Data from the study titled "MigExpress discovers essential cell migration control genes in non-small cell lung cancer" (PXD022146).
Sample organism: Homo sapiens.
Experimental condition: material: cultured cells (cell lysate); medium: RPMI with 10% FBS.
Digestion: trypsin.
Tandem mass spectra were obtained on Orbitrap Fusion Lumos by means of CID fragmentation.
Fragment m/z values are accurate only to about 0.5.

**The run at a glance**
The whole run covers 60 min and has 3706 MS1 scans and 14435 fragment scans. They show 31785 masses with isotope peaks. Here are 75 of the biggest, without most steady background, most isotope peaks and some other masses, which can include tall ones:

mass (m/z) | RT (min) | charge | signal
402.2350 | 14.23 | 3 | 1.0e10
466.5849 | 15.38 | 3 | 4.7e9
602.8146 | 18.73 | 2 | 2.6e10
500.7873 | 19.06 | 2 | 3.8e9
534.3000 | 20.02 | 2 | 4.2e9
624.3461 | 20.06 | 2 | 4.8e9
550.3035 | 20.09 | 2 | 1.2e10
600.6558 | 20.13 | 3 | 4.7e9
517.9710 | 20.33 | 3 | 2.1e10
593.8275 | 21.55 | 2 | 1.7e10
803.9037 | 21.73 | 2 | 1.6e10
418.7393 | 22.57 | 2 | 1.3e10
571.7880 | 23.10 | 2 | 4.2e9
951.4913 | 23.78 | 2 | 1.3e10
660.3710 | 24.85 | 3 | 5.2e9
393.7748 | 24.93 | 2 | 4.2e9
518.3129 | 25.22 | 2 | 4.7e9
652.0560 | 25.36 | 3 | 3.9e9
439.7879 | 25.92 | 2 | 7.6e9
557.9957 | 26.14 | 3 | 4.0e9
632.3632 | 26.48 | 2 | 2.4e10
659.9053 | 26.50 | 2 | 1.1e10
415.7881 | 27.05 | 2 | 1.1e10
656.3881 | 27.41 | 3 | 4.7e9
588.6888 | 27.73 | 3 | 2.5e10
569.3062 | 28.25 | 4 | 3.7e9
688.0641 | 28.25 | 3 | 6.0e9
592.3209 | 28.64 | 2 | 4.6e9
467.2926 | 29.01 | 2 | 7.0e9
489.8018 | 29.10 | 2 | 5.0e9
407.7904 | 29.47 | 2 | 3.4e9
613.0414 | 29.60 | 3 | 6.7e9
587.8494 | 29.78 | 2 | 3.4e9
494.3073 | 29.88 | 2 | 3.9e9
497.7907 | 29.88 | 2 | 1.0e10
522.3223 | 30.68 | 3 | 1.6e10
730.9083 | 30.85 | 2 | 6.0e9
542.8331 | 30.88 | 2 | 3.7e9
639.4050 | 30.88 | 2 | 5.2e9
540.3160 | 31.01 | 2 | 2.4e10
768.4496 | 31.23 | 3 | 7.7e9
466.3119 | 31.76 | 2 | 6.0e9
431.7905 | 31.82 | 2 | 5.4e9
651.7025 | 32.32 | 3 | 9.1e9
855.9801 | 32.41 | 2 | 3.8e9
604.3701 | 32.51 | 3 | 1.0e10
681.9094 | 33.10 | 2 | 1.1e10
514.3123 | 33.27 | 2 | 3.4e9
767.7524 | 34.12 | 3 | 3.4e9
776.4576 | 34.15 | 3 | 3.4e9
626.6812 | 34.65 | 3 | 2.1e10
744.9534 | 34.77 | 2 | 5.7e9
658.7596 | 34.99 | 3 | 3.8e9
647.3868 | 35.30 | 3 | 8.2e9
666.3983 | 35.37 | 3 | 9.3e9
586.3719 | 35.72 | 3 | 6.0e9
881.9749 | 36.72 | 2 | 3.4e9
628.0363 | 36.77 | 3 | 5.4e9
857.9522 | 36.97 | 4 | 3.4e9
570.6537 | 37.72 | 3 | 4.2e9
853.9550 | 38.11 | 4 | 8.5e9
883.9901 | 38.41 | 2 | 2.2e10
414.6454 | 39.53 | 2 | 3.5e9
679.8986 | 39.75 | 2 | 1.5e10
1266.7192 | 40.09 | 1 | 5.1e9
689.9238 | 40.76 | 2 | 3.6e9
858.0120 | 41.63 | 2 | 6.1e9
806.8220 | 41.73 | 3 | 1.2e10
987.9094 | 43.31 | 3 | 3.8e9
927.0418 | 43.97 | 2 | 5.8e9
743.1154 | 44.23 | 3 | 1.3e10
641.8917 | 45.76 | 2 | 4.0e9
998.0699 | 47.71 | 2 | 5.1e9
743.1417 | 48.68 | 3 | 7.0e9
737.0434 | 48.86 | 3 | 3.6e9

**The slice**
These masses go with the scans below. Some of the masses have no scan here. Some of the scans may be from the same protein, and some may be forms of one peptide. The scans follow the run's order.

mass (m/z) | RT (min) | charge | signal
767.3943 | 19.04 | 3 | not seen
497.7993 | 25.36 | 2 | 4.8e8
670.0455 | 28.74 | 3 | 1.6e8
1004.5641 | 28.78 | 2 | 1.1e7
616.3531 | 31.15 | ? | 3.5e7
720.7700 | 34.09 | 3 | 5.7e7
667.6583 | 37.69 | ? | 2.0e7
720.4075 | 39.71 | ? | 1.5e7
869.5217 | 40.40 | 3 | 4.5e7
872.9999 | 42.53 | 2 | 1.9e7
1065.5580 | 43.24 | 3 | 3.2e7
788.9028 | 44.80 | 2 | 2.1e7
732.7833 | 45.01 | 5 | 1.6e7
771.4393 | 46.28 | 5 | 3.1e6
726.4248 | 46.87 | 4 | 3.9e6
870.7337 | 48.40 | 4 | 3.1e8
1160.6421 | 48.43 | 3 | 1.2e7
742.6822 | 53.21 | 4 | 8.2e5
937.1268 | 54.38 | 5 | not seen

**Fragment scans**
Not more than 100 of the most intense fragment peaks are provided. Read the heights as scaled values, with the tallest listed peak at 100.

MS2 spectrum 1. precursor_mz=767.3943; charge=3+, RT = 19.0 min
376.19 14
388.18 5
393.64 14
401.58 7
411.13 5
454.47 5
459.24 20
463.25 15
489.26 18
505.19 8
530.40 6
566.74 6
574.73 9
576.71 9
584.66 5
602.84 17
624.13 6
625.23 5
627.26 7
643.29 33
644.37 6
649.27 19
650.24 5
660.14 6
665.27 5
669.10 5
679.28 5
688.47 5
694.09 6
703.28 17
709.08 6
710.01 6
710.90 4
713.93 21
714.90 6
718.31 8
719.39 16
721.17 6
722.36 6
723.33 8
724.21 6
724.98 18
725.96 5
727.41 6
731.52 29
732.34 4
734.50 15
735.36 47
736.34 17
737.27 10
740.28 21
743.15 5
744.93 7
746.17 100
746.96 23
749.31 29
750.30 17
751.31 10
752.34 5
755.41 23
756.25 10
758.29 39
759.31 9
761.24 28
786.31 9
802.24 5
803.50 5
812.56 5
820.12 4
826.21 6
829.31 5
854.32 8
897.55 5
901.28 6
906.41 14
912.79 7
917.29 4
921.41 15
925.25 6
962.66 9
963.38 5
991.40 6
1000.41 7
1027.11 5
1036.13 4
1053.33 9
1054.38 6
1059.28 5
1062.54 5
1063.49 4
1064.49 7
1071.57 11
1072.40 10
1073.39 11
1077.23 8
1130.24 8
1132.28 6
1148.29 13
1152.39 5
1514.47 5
Labelled peaks:
  376.19 y(1)
  388.18 b(2)
  459.24 b(3)
  463.25 b(8)²⁺
  489.26 y(2)
  574.73 y(7)²⁺
  576.71 b(10)²⁺
  624.13 y(8)²⁺
  643.29 b(5)
  644.37 b(5) 13C
  649.27 y(3)
  650.24 y(3) 13C
  688.47 y(9)²⁺
  722.36 b(6)-H2O
  740.28 b(6)
  829.31 y(12)²⁺
  854.32 b(7)
  906.41 b(15)²⁺
  921.41 y(14)²⁺
  1000.41 y(16)²⁺
  1053.33 b(9)
  1054.38 b(9) 13C
Best candidate: (tmt)-ASAPSPNAQVAC(cam)DH(ox)C(cam)LK(tmt)
Certainty: 0.65
Protein: E3 ubiquitin/ISG15 ligase TRIM25 (TRIM25, Q14258), if the peptide is right

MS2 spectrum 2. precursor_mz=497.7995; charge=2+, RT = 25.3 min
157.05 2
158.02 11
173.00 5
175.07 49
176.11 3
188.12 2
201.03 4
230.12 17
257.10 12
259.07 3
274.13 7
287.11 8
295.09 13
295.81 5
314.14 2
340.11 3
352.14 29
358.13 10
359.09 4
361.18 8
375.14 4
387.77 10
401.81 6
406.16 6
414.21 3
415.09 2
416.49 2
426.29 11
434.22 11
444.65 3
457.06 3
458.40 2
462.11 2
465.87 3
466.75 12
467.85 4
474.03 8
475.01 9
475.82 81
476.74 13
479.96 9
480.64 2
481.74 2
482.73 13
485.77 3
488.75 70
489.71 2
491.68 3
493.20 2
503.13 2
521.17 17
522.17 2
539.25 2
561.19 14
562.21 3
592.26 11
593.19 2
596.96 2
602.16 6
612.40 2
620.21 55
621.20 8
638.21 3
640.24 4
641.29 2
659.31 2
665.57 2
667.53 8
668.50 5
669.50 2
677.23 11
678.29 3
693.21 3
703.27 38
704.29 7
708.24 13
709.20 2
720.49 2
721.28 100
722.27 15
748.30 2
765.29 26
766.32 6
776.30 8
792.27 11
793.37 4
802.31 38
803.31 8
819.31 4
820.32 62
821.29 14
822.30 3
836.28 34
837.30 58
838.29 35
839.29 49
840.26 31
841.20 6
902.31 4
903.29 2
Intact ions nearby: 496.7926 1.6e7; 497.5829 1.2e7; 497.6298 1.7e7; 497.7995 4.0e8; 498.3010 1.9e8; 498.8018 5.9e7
Labelled peaks:
  158.02 y(1)-NH3
  175.07 y(1)
  257.10 y(2)-NH3
  259.07 a(1)
  274.13 y(2)
  287.11 b(1)
  358.13 y(3)-NH3
  375.14 y(3)
  406.16 a(2)
  434.22 b(2)
  488.75 p-H2O²⁺
  493.20 a(3)
  503.13 b(3)-H2O
  521.17 b(3)
  522.17 b(3) 13C
  561.19 y(5)
  562.21 y(5) 13C
  592.26 a(4)
  602.16 b(4)-H2O
  620.21 b(4)
  621.20 b(4) 13C
  703.27 b(5)-H2O
  704.29 b(5)-H2O 13C
  708.24 y(6)
  709.20 y(6) 13C
  721.28 b(5)
  722.27 b(5) 13C
  802.31 b(6)-H2O
  803.31 b(6)-H2O 13C
  820.32 b(6)
  821.29 b(6) 13C
Best candidate: (tmt)-GFSVTVR
Certainty: 0.99
Protein: Early endosome antigen 1 (EEA1, Q15075)

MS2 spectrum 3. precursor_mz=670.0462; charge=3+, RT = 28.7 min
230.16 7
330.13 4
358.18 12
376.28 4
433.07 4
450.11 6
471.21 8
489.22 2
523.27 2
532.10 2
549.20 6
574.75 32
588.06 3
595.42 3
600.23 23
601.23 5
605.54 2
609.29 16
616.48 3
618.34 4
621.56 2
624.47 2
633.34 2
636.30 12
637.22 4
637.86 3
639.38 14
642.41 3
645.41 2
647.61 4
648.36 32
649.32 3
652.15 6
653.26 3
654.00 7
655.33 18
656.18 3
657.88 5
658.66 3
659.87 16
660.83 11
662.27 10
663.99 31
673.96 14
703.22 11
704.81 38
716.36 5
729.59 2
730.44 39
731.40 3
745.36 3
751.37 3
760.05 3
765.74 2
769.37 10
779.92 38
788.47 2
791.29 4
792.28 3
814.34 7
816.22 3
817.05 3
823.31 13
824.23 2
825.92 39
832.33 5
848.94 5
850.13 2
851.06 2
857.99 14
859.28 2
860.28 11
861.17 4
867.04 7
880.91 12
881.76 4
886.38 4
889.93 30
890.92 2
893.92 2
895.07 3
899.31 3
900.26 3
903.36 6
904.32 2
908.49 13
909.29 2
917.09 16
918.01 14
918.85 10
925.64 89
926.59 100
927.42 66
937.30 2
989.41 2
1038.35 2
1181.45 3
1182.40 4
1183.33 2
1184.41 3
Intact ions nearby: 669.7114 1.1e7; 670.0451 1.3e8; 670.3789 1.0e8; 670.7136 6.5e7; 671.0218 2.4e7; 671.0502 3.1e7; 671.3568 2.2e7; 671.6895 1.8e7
Labelled peaks:
  358.18 b(1)
  450.11 y(4)
  471.21 b(2)
  549.20 y(5)
  574.75 y(8)²⁺
  600.23 b(3)
  601.23 b(3) 13C
  609.29 b(6)²⁺
  639.38 y(9)²⁺
  662.27 y(6)
  663.99 p-H2O³⁺
  673.96 b(7)²⁺
  704.81 y(10)²⁺
  730.44 b(8)²⁺
  769.37 y(11)²⁺
  779.92 b(9)²⁺
  791.29 y(7)
  823.31 b(10)²⁺
  825.92 y(12)²⁺
  857.99 b(11)-H2O²⁺
  860.28 b(5)
  861.17 b(5) 13C
  867.04 b(11)²⁺
  908.49 b(12)-H2O²⁺
Best candidate: (tmt)-QLEMEK(tmt)EIVSSTR
Certainty: 0.99
Protein: Early endosome antigen 1 (EEA1, Q15075)

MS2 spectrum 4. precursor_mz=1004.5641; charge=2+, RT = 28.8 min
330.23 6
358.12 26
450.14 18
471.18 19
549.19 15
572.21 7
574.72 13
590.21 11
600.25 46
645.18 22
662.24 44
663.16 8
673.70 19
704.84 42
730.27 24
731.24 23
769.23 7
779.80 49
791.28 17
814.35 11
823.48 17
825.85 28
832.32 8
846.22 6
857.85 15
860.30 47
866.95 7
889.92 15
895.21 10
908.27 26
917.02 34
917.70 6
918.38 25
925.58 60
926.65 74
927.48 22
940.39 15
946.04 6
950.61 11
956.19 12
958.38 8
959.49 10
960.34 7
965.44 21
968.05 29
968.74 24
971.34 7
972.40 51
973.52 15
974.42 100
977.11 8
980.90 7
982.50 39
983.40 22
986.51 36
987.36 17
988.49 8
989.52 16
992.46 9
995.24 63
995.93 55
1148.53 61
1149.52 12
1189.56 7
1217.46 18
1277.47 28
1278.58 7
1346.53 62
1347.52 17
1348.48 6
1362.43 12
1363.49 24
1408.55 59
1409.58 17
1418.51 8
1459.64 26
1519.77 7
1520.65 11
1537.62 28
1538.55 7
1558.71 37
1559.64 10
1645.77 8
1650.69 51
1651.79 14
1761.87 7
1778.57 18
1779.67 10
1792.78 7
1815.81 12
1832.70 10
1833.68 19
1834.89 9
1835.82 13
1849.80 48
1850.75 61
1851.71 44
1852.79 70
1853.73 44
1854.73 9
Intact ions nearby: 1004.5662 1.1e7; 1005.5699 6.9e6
The same neutral mass as scan 3, at another charge and at about the same time. Shared peaks include that scan's y(4), y(5), y(6), y(7), y(8)²⁺, y(10)²⁺, y(11)²⁺ and y(12)²⁺.
Labelled peaks:
  330.23 a(1)
  358.12 b(1)
  450.14 y(4)
  471.18 b(2)
  549.19 y(5)
  572.21 a(3)
  574.72 y(8)²⁺
  600.25 b(3)
  645.18 y(6)-NH3
  662.24 y(6)
  663.16 y(6) 13C
  673.70 b(7)²⁺
  704.84 y(10)²⁺
  730.27 b(8)²⁺
  731.24 b(4)
  769.23 y(11)²⁺
  779.80 b(9)²⁺
  791.28 y(7)
  823.48 b(10)²⁺
  825.85 y(12)²⁺
  832.32 a(5)
  860.30 b(5)
  866.95 b(11)²⁺
  995.24 p-H2O²⁺
  1148.53 y(8)
  1149.52 y(8) 13C
  1189.56 a(6)
  1217.46 b(6)
  1277.47 y(9)
  1278.58 y(9) 13C
  1346.53 b(7)
  1347.52 b(7) 13C
  1408.55 y(10)
  1409.58 y(10) 13C
  1459.64 b(8)
  1519.77 y(11)-H2O
  1520.65 y(11)-NH3
  1537.62 y(11)
  1538.55 y(11) 13C
  1558.71 b(9)
  1559.64 b(9) 13C
  1645.77 b(10)
  1650.69 y(12)
  1651.79 y(12) 13C
  1815.81 b(12)-H2O
Best candidate: (tmt)-QLEMEK(tmt)EIVSSTR
Certainty: 0.99
Protein: Early endosome antigen 1 (EEA1, Q15075)

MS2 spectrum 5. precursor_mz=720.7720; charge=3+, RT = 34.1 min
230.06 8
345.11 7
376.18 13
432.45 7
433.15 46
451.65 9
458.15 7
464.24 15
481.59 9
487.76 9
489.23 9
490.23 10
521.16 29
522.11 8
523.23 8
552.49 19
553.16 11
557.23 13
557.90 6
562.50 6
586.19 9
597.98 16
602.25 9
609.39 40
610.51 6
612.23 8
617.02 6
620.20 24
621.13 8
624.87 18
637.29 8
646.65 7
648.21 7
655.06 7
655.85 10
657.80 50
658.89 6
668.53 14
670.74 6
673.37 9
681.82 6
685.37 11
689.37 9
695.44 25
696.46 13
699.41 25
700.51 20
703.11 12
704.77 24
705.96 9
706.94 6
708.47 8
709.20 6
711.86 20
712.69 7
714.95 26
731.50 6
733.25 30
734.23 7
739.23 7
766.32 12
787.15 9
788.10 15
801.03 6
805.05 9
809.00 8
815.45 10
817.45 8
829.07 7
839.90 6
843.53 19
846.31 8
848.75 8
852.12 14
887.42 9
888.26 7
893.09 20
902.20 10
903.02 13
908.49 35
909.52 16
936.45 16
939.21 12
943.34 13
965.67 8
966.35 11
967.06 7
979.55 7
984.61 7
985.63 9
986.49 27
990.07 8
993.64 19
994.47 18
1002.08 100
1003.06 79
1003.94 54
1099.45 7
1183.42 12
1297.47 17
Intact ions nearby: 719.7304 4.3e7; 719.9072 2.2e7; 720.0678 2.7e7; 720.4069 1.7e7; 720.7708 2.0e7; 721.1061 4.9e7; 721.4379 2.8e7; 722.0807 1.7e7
Labelled peaks:
  345.11 b(1)
  376.18 y(1)
  458.15 b(2)
  552.49 y(5)²⁺
  586.19 b(3)
  617.02 y(6)²⁺
  673.37 y(7)²⁺
  733.25 y(2)
  734.23 y(2) 13C
  788.10 y(9)²⁺
  815.45 b(5)
  852.12 y(10)²⁺
  893.09 b(11)²⁺
  908.49 y(11)²⁺
Best candidate: (tmt)-DLQTQLEELQK(tmt)K(tmt)
Certainty: 0.90
Protein: Golgin subfamily A member 4 (GOLGA4, Q13439)

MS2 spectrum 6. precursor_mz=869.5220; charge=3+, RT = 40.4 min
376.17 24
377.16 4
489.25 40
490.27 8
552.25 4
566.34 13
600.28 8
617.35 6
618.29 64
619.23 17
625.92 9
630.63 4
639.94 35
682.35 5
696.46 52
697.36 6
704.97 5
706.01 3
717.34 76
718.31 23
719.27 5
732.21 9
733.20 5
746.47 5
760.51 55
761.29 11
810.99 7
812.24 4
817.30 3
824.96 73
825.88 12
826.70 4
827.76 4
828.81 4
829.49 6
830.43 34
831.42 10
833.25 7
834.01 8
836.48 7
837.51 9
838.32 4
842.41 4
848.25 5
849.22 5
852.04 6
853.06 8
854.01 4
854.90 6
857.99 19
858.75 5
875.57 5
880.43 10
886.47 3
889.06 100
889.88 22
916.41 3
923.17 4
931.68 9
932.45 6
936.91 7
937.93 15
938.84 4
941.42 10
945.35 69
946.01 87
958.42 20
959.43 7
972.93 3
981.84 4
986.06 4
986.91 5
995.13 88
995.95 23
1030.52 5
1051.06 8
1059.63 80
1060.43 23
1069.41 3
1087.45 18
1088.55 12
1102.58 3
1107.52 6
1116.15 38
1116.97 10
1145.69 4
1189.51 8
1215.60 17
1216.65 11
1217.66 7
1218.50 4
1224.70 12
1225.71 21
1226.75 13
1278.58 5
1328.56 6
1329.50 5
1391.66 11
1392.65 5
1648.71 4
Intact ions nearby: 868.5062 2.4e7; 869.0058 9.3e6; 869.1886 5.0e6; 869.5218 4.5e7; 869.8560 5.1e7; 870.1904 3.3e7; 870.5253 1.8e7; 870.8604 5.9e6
Labelled peaks:
  376.17 y(1)
  377.16 y(1) 13C
  489.25 y(2)
  490.27 y(2) 13C
  566.34 b(6)²⁺
  600.28 y(3)-H2O
  618.29 y(3)
  619.23 y(3) 13C
  639.94 b(7)²⁺
  696.46 b(8)²⁺
  717.34 y(4)
  718.31 y(4) 13C
  760.51 b(9)²⁺
  824.96 b(10)²⁺
  830.43 y(5)
  831.42 y(5) 13C
  880.43 b(11)-NH3²⁺ or b(11)-H2O²⁺
  889.06 b(11)²⁺
  916.41 b(4)
  941.42 y(6)-NH3
  946.01 b(12)²⁺
  958.42 y(6)
  959.43 y(6) 13C
  995.13 b(13)²⁺
  1030.52 b(5)
  1059.63 b(14)²⁺
  1087.45 y(7)
  1088.55 y(7) 13C
  1116.15 b(15)²⁺
  1145.69 y(15)²⁺
  1215.60 y(8)
  1216.65 y(8) 13C
  1278.58 b(7)
  1391.66 b(8)
  1392.65 b(8) 13C
  1648.71 b(10)
Best candidate: (tmt)-SLK(tmt)ENTFLQEQLVELK(tmt)
Certainty: 0.99
Protein: Golgin subfamily A member 4 (GOLGA4, Q13439)

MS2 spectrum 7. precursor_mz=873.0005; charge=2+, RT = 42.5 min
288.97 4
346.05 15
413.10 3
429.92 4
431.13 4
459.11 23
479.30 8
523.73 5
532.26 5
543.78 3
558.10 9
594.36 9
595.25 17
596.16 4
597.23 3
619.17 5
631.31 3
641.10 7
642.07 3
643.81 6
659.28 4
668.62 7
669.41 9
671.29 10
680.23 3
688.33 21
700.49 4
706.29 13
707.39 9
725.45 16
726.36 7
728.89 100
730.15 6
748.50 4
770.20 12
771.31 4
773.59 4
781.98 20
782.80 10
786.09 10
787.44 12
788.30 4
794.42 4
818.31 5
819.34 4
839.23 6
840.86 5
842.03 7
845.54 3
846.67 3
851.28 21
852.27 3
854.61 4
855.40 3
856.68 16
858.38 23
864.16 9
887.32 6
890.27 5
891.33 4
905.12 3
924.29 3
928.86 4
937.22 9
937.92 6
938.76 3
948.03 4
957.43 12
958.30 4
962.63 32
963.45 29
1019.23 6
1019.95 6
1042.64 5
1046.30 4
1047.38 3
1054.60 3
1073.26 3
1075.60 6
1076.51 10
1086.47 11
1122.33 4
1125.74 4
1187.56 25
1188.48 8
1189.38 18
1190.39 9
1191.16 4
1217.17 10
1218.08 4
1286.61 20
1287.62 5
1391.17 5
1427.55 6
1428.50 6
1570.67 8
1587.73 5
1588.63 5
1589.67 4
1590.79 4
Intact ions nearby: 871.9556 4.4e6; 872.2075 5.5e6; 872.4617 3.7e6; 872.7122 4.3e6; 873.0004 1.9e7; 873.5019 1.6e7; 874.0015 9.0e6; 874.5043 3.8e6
Labelled peaks:
  288.97 b(2)
  346.05 b(3)
  459.11 b(4)
  479.30 y(7)²⁺
  532.26 y(2)
  558.10 b(5)
  594.36 y(9)²⁺
  631.31 y(3)
  641.10 b(6)-H2O
  642.07 b(6)-H2O 13C
  659.28 b(6)
  671.29 y(4)-NH3
  688.33 y(4)
  728.89 y(12)²⁺
  770.20 b(7)-H2O
  771.31 b(7)-H2O 13C
  786.09 b(13)²⁺ or y(13)²⁺
  787.44 y(5)
  858.38 y(6)
  864.16 p-H2O²⁺
  887.32 b(8)
  957.43 y(7)
  1086.47 y(8)
  1187.56 y(9)
  1188.48 y(9) 13C
  1286.61 y(10)
  1287.62 y(10) 13C
  1570.67 b(13)
Best candidate: (ac)-MDGIVTEVAVGVK(tmt)R
Certainty: 0.99
Protein: Polypyrimidine tract-binding protein 2 (PTBP2, Q9UKA9)

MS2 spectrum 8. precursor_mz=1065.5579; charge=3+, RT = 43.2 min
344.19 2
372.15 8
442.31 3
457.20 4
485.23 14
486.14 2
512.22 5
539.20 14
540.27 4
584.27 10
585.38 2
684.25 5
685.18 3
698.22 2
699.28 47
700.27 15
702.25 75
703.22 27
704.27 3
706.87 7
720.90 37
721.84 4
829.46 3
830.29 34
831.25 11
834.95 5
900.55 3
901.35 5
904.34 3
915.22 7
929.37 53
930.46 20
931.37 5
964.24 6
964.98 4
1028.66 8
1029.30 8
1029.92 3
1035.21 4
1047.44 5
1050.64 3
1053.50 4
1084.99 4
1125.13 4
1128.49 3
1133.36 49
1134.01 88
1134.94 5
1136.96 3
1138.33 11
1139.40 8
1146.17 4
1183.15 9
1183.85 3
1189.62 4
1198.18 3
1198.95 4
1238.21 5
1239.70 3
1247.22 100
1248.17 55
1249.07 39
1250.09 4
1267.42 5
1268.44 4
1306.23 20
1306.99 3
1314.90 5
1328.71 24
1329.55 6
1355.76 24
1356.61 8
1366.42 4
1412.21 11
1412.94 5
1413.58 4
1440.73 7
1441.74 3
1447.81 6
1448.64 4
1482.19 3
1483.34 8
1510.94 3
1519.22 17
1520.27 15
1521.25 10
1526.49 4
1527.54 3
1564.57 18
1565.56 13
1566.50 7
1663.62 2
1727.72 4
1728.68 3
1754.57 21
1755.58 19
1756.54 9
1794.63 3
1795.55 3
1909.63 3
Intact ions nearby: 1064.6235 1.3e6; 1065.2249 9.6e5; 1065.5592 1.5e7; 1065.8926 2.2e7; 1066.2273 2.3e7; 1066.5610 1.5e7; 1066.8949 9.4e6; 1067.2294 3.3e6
Labelled peaks:
  344.19 a(2)
  372.15 b(2)
  457.20 a(3)
  485.23 b(3)
  486.14 b(3) 13C
  539.20 y(5)
  540.27 y(5) 13C
  584.27 b(4)
  585.38 b(4) 13C
  699.28 b(5)
  700.27 b(5) 13C
  702.25 y(6)
  703.22 y(6) 13C
  720.90 b(10)²⁺
  829.46 y(14)²⁺
  830.29 b(6)
  831.25 b(6) 13C
  834.95 b(12)²⁺
  904.34 y(8)
  929.37 b(7)
  930.46 b(7) 13C
  1029.30 b(15)²⁺
  1047.44 y(16)-H2O²⁺
  1084.99 y(17)²⁺
  1134.01 y(18)²⁺
  1138.33 y(10)
  1139.40 y(10) 13C
  1146.17 b(17)²⁺
  1183.15 y(19)²⁺
  1189.62 b(18)²⁺
  1247.22 b(19)²⁺
  1267.42 y(11)
  1268.44 y(11) 13C
  1306.23 y(21)²⁺
  1328.71 b(20)²⁺
  1355.76 y(22)²⁺
  1412.21 y(23)²⁺
  1440.73 b(10)
  1441.74 b(10) 13C
  1447.81 y(24)²⁺
  1482.19 b(23)²⁺
  1526.49 y(13)
  1527.54 y(13) 13C
  1754.57 y(15)
  1755.58 y(15) 13C
Best candidate: (tmt)-AAIVDMVPGK(tmt)PMC(cam)VESFSDYPPLGR
Certainty: 0.99
Protein: Elongation factor 1-alpha 1 (EEF1A1, P68104) (or a close relative)

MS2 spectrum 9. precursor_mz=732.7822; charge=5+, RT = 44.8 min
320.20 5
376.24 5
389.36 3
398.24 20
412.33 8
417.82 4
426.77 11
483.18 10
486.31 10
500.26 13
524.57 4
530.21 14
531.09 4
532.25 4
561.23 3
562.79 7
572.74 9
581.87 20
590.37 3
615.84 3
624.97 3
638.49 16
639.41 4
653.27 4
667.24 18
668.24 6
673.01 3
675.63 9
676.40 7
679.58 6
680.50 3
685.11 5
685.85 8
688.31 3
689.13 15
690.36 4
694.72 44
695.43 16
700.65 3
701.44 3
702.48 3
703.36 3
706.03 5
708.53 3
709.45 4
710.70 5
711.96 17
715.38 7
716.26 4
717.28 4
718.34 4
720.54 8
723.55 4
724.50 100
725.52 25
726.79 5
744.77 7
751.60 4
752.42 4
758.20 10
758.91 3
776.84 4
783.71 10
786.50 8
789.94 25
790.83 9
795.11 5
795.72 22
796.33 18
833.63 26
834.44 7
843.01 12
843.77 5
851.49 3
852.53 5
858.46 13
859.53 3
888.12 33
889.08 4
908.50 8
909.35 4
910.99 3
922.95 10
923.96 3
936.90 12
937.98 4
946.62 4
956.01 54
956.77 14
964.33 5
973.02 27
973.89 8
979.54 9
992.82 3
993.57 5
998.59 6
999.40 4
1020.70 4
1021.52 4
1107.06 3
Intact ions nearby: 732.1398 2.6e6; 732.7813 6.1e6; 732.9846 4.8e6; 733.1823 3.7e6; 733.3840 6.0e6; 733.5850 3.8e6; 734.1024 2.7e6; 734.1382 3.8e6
Labelled peaks:
  376.24 y(1)
  398.24 b(2)-NH3 or b(5)²⁺
  412.33 y(4)²⁺
  426.77 b(6)²⁺
  500.26 b(7)²⁺
  530.21 b(3)
  531.09 b(3) 13C
  581.87 b(8)²⁺
  638.49 b(9)²⁺
  667.24 b(4)
  668.24 b(4) 13C
  694.72 b(16)³⁺ or b(10)²⁺
  695.43 y(3)
  724.50 y(10)²⁺
  758.20 y(17)³⁺
  789.94 y(11)²⁺ or y(18)-H2O³⁺
  833.63 y(19)³⁺
  843.01 b(13)-H2O²⁺
  858.46 y(12)²⁺
  888.12 y(20)³⁺
  922.95 y(13)²⁺
  936.90 y(21)³⁺
  956.01 y(22)³⁺
  973.02 b(15)²⁺
  979.54 y(14)²⁺
Best candidate: (tmt)-ANDHQGFYLLNSIIEHMPPESVDQYRK(tmt)
Certainty: 0.99
Protein: Exportin-2 (CSE1L, P55060)

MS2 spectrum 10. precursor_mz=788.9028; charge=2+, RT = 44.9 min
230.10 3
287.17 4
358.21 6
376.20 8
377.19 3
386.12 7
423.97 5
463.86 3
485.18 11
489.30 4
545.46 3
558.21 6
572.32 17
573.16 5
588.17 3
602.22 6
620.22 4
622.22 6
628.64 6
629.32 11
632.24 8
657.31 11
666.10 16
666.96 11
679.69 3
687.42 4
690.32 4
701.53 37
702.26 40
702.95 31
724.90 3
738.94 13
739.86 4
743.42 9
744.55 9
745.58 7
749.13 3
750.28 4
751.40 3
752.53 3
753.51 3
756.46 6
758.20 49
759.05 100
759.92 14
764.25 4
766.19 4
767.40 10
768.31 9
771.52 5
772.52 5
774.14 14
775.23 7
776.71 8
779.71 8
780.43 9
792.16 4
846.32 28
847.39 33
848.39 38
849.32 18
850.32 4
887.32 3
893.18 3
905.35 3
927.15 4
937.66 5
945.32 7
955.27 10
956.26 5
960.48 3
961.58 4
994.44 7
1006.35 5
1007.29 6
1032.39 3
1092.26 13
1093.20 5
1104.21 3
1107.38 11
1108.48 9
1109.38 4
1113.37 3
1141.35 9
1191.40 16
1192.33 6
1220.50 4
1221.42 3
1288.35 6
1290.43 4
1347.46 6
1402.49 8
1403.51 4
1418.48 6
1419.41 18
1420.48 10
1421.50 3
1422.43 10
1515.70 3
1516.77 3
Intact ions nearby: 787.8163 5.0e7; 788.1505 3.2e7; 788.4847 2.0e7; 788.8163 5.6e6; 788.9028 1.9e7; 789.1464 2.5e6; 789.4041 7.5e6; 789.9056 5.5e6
Labelled peaks:
  287.17 b(1)
  358.21 a(2)
  386.12 b(2)
  485.18 b(3)
  622.22 y(4)
  632.24 b(4)
  774.14 b(5)-H2O
  775.23 b(5)-H2O 13C
  792.16 b(5)
  945.32 y(6)
  955.27 b(6)
  956.26 b(6) 13C
  1092.26 y(7)
  1093.20 y(7) 13C
  1141.35 b(7)
  1191.40 y(8)
  1192.33 y(8) 13C
  1288.35 b(8)
  1290.43 y(9)
  1402.49 b(9)
  1403.51 b(9) 13C
Best candidate: (tmt)-GVVFC(cam)YWFNR
Certainty: 0.90
Protein: Gem-associated protein 5 (GEMIN5, Q8TEQ6)

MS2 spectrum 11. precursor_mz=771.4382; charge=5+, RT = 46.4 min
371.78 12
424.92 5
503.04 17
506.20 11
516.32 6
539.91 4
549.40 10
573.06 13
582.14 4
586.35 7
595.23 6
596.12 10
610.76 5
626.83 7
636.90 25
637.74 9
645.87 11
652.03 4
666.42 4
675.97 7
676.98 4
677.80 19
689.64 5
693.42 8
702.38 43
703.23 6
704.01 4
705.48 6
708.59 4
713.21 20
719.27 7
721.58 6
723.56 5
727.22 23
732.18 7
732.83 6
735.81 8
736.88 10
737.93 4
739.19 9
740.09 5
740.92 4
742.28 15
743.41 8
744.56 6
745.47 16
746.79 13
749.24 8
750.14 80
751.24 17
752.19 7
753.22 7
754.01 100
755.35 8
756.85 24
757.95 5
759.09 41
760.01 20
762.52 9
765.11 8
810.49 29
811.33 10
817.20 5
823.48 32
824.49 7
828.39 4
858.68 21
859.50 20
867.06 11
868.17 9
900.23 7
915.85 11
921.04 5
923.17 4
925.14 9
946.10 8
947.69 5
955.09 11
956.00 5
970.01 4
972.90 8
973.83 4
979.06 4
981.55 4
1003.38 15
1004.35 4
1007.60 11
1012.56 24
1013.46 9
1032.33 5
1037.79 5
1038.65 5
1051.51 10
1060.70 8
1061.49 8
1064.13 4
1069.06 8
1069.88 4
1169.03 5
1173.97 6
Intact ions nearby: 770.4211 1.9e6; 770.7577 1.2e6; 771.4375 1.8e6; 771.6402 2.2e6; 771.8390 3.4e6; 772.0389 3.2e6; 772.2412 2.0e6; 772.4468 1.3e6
Labelled peaks: no assignments
Best candidate: unknown

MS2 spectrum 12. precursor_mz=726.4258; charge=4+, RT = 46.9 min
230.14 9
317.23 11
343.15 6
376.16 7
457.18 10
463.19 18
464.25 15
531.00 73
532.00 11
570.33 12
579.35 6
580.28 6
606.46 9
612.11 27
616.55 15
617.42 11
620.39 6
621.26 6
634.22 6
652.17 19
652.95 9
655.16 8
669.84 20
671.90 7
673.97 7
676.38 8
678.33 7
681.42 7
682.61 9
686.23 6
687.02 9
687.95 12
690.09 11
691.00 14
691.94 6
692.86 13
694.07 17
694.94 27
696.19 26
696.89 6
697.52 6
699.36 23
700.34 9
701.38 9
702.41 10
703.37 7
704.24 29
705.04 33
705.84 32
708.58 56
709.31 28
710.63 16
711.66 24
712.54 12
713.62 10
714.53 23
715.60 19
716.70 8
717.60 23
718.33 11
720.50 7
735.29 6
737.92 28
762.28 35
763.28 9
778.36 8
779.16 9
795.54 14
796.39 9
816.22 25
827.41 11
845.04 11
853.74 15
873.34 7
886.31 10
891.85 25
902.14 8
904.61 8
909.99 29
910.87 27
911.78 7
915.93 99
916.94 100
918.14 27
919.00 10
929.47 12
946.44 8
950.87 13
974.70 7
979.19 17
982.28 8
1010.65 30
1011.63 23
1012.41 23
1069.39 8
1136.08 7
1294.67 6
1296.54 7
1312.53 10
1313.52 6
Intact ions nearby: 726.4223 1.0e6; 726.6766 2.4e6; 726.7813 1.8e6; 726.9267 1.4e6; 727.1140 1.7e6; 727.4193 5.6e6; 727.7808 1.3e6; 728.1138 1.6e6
Labelled peaks:
  317.23 y(3)²⁺
  457.18 b(2)
  531.00 y(10)³⁺
  570.33 b(3)
  655.16 y(13)³⁺
  681.42 b(4)-H2O
  699.36 b(4)
  700.34 b(4) 13C
  762.28 y(4)
  763.28 y(4) 13C
  827.41 b(5)
  853.74 y(11)²⁺
  929.47 b(12)²⁺ or y(6)-NH3
  946.44 y(6)
  979.19 b(13)²⁺
  982.28 y(13)²⁺
  1294.67 b(9)-H2O
  1312.53 b(9)
  1313.52 b(9) 13C
Best candidate: (tmt)-NLIEQLEQDK(tmt)GMVIAETK(tmt)R
Certainty: 0.99
Protein: Golgin subfamily A member 4 (GOLGA4, Q13439)

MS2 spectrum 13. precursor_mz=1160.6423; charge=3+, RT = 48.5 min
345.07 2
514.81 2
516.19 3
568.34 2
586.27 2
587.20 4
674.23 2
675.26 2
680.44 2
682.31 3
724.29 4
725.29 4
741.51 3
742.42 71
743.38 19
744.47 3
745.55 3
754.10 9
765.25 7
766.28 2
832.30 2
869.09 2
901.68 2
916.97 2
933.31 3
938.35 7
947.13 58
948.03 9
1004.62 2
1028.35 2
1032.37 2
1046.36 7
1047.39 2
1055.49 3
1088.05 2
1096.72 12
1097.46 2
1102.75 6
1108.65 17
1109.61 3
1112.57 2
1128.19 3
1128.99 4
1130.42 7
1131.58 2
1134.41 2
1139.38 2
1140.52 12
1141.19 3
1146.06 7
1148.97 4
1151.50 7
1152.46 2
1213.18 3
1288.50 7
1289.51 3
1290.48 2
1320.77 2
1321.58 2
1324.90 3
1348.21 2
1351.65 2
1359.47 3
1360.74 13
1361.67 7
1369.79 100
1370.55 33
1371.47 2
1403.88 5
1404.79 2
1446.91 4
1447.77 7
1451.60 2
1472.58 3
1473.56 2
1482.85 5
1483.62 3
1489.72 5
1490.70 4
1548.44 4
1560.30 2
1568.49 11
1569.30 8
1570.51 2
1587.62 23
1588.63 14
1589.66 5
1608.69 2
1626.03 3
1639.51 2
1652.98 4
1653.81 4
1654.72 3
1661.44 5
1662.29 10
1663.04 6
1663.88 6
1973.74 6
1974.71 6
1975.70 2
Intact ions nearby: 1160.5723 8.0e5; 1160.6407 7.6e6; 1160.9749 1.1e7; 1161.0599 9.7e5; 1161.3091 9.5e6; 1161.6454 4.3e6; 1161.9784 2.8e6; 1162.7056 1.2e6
Labelled peaks:
  345.07 b(1)
  516.19 b(3)
  587.20 b(4)
  674.23 b(5)
  724.29 y(4)-H2O
  742.42 y(4)
  743.38 y(4) 13C
  754.10 y(11)²⁺
  832.30 b(7)
  933.31 b(8)
  947.13 y(14)²⁺
  1028.35 b(9)-H2O
  1046.36 b(9)
  1047.39 b(9) 13C
  1055.49 y(7)
  1096.72 y(17)²⁺
  1213.18 b(21)²⁺
  1288.50 b(11)
  1289.51 b(11) 13C
  1324.90 y(21)²⁺
  1359.47 b(12)
  1360.74 b(24)-H2O²⁺
  1369.79 b(24)²⁺
  1403.88 y(23)²⁺
  1472.58 b(13)
  1473.56 b(13) 13C
  1482.85 y(25)²⁺
  1489.72 y(11)-NH3
  1490.70 y(11)-NH3 13C
  1548.44 b(25)²⁺
  1568.49 y(27)²⁺
  1587.62 b(14)
  1588.63 b(14) 13C
  1973.74 b(17)
  1974.71 b(17) 13C
Best candidate: (tmt)-DGNASGTTLLEALDC(cam)ILPPTRPTDK(tmt)PLR
Certainty: 0.99
Protein: Elongation factor 1-alpha 1 (EEF1A1, P68104) (or a close relative)

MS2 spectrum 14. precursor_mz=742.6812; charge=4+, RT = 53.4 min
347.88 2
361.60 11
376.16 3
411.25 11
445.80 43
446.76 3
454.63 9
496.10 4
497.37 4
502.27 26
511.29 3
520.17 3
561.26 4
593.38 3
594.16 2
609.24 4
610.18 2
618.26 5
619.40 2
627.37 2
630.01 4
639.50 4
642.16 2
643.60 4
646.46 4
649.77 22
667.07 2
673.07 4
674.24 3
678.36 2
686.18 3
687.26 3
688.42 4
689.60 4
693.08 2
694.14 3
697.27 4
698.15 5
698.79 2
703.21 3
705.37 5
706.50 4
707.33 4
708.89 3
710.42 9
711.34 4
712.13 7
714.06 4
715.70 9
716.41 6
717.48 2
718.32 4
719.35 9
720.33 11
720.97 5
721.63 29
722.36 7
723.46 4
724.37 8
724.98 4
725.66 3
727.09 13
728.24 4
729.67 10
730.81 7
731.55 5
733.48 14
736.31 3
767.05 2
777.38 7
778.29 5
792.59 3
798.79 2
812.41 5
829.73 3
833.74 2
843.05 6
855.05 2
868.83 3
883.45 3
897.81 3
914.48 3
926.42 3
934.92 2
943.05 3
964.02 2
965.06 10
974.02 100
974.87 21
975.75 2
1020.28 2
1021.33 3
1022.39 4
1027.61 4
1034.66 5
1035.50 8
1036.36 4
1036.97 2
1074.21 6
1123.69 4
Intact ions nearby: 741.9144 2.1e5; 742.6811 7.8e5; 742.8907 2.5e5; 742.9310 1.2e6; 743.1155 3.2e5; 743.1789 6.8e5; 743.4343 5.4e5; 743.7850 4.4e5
Labelled peaks:
  361.60 b(4)²⁺
  411.25 b(5)²⁺
  445.80 b(6)-H2O²⁺
  454.63 b(6)²⁺
  502.27 y(4)-NH3 or b(7)-H2O²⁺
  618.26 y(5)
  619.40 y(5) 13C
  649.77 y(17)³⁺
  722.36 b(4)
  723.46 b(4) 13C
  729.67 b(11)²⁺
  965.06 y(17)-H2O²⁺
  974.02 y(17)²⁺
Best candidate: (tmt)-EHLLVSIPLLINHLQAESIVVHTY
Certainty: 0.99
Protein: Exportin-2 (CSE1L, P55060)

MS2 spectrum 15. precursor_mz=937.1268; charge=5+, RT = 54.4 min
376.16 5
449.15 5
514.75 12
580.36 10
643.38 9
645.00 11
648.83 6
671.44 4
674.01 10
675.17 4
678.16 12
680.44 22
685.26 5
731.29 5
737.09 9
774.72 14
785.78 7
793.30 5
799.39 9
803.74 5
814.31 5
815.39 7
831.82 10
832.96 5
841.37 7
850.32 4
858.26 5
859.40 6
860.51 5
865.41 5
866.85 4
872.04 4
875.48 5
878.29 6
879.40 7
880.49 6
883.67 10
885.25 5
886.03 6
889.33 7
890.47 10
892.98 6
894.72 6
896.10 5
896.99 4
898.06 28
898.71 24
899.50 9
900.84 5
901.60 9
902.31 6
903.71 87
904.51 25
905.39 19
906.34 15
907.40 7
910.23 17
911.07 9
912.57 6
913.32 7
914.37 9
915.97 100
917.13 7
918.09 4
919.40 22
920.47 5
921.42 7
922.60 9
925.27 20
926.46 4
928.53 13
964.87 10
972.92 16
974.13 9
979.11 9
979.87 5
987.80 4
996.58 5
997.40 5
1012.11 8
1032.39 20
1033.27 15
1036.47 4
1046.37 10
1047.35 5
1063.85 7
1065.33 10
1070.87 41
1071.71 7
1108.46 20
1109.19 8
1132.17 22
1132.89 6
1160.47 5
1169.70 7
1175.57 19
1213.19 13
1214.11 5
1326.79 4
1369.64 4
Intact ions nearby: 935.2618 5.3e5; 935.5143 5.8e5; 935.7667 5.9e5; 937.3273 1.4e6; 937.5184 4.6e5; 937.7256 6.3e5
Labelled peaks: no assignments
Best candidate: none found

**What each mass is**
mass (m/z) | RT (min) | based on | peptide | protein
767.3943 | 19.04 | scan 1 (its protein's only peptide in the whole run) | (tmt)-ASAPSPNAQVAC(cam)DH(ox)C(cam)LK(tmt) (uncertain) | TRIM25, if the peptide is right (rests on one peptide)
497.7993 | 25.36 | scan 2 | (tmt)-GFSVTVR | EEA1
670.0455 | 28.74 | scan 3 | (tmt)-QLEMEK(tmt)EIVSSTR | EEA1
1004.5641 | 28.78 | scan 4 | (tmt)-QLEMEK(tmt)EIVSSTR | EEA1
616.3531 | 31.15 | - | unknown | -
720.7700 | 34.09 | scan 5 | (tmt)-DLQTQLEELQK(tmt)K(tmt) | GOLGA4
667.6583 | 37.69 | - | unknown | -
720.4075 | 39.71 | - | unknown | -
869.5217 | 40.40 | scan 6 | (tmt)-SLK(tmt)ENTFLQEQLVELK(tmt) | GOLGA4
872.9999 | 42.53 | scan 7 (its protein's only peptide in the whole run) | (ac)-MDGIVTEVAVGVK(tmt)R | PTBP2 (rests on one peptide)
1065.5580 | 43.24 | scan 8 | (tmt)-AAIVDMVPGK(tmt)PMC(cam)VESFSDYPPLGR | EEF1A1 (or a close relative)
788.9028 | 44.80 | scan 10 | (tmt)-GVVFC(cam)YWFNR | GEMIN5
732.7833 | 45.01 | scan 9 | (tmt)-ANDHQGFYLLNSIIEHMPPESVDQYRK(tmt) | CSE1L
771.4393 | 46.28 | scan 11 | unknown | -
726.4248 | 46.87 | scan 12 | (tmt)-NLIEQLEQDK(tmt)GMVIAETK(tmt)R | GOLGA4
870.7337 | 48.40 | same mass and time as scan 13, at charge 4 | (tmt)-DGNASGTTLLEALDC(cam)ILPPTRPTDK(tmt)PLR | EEF1A1 (or a close relative)
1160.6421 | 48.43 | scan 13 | (tmt)-DGNASGTTLLEALDC(cam)ILPPTRPTDK(tmt)PLR | EEF1A1 (or a close relative)
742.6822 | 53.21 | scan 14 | (tmt)-EHLLVSIPLLINHLQAESIVVHTY | CSE1L
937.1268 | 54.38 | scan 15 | unknown | -

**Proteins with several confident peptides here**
- Scans 2, 3 and 4: 2 peptides of Early endosome antigen 1 (EEA1, Q15075). These scans cover residues 773-785 and 1364-1370 of its 1411 residues.
- Scans 5, 6 and 12: 3 peptides of Golgin subfamily A member 4 (GOLGA4, Q13439). These scans cover residues 353-371, 1146-1161 and 2076-2087 of its 2230 residues.
- Scans 8 and 13: 2 peptides of Elongation factor 1-alpha 1 (EEF1A1, P68104). These scans cover residues 220-247 and 399-423 of its 462 residues. Each could also come from a close relative.
- Scans 9 and 14: 2 peptides of Exportin-2 (CSE1L, P55060). These scans cover residues 498-521 and 742-768 of its 971 residues.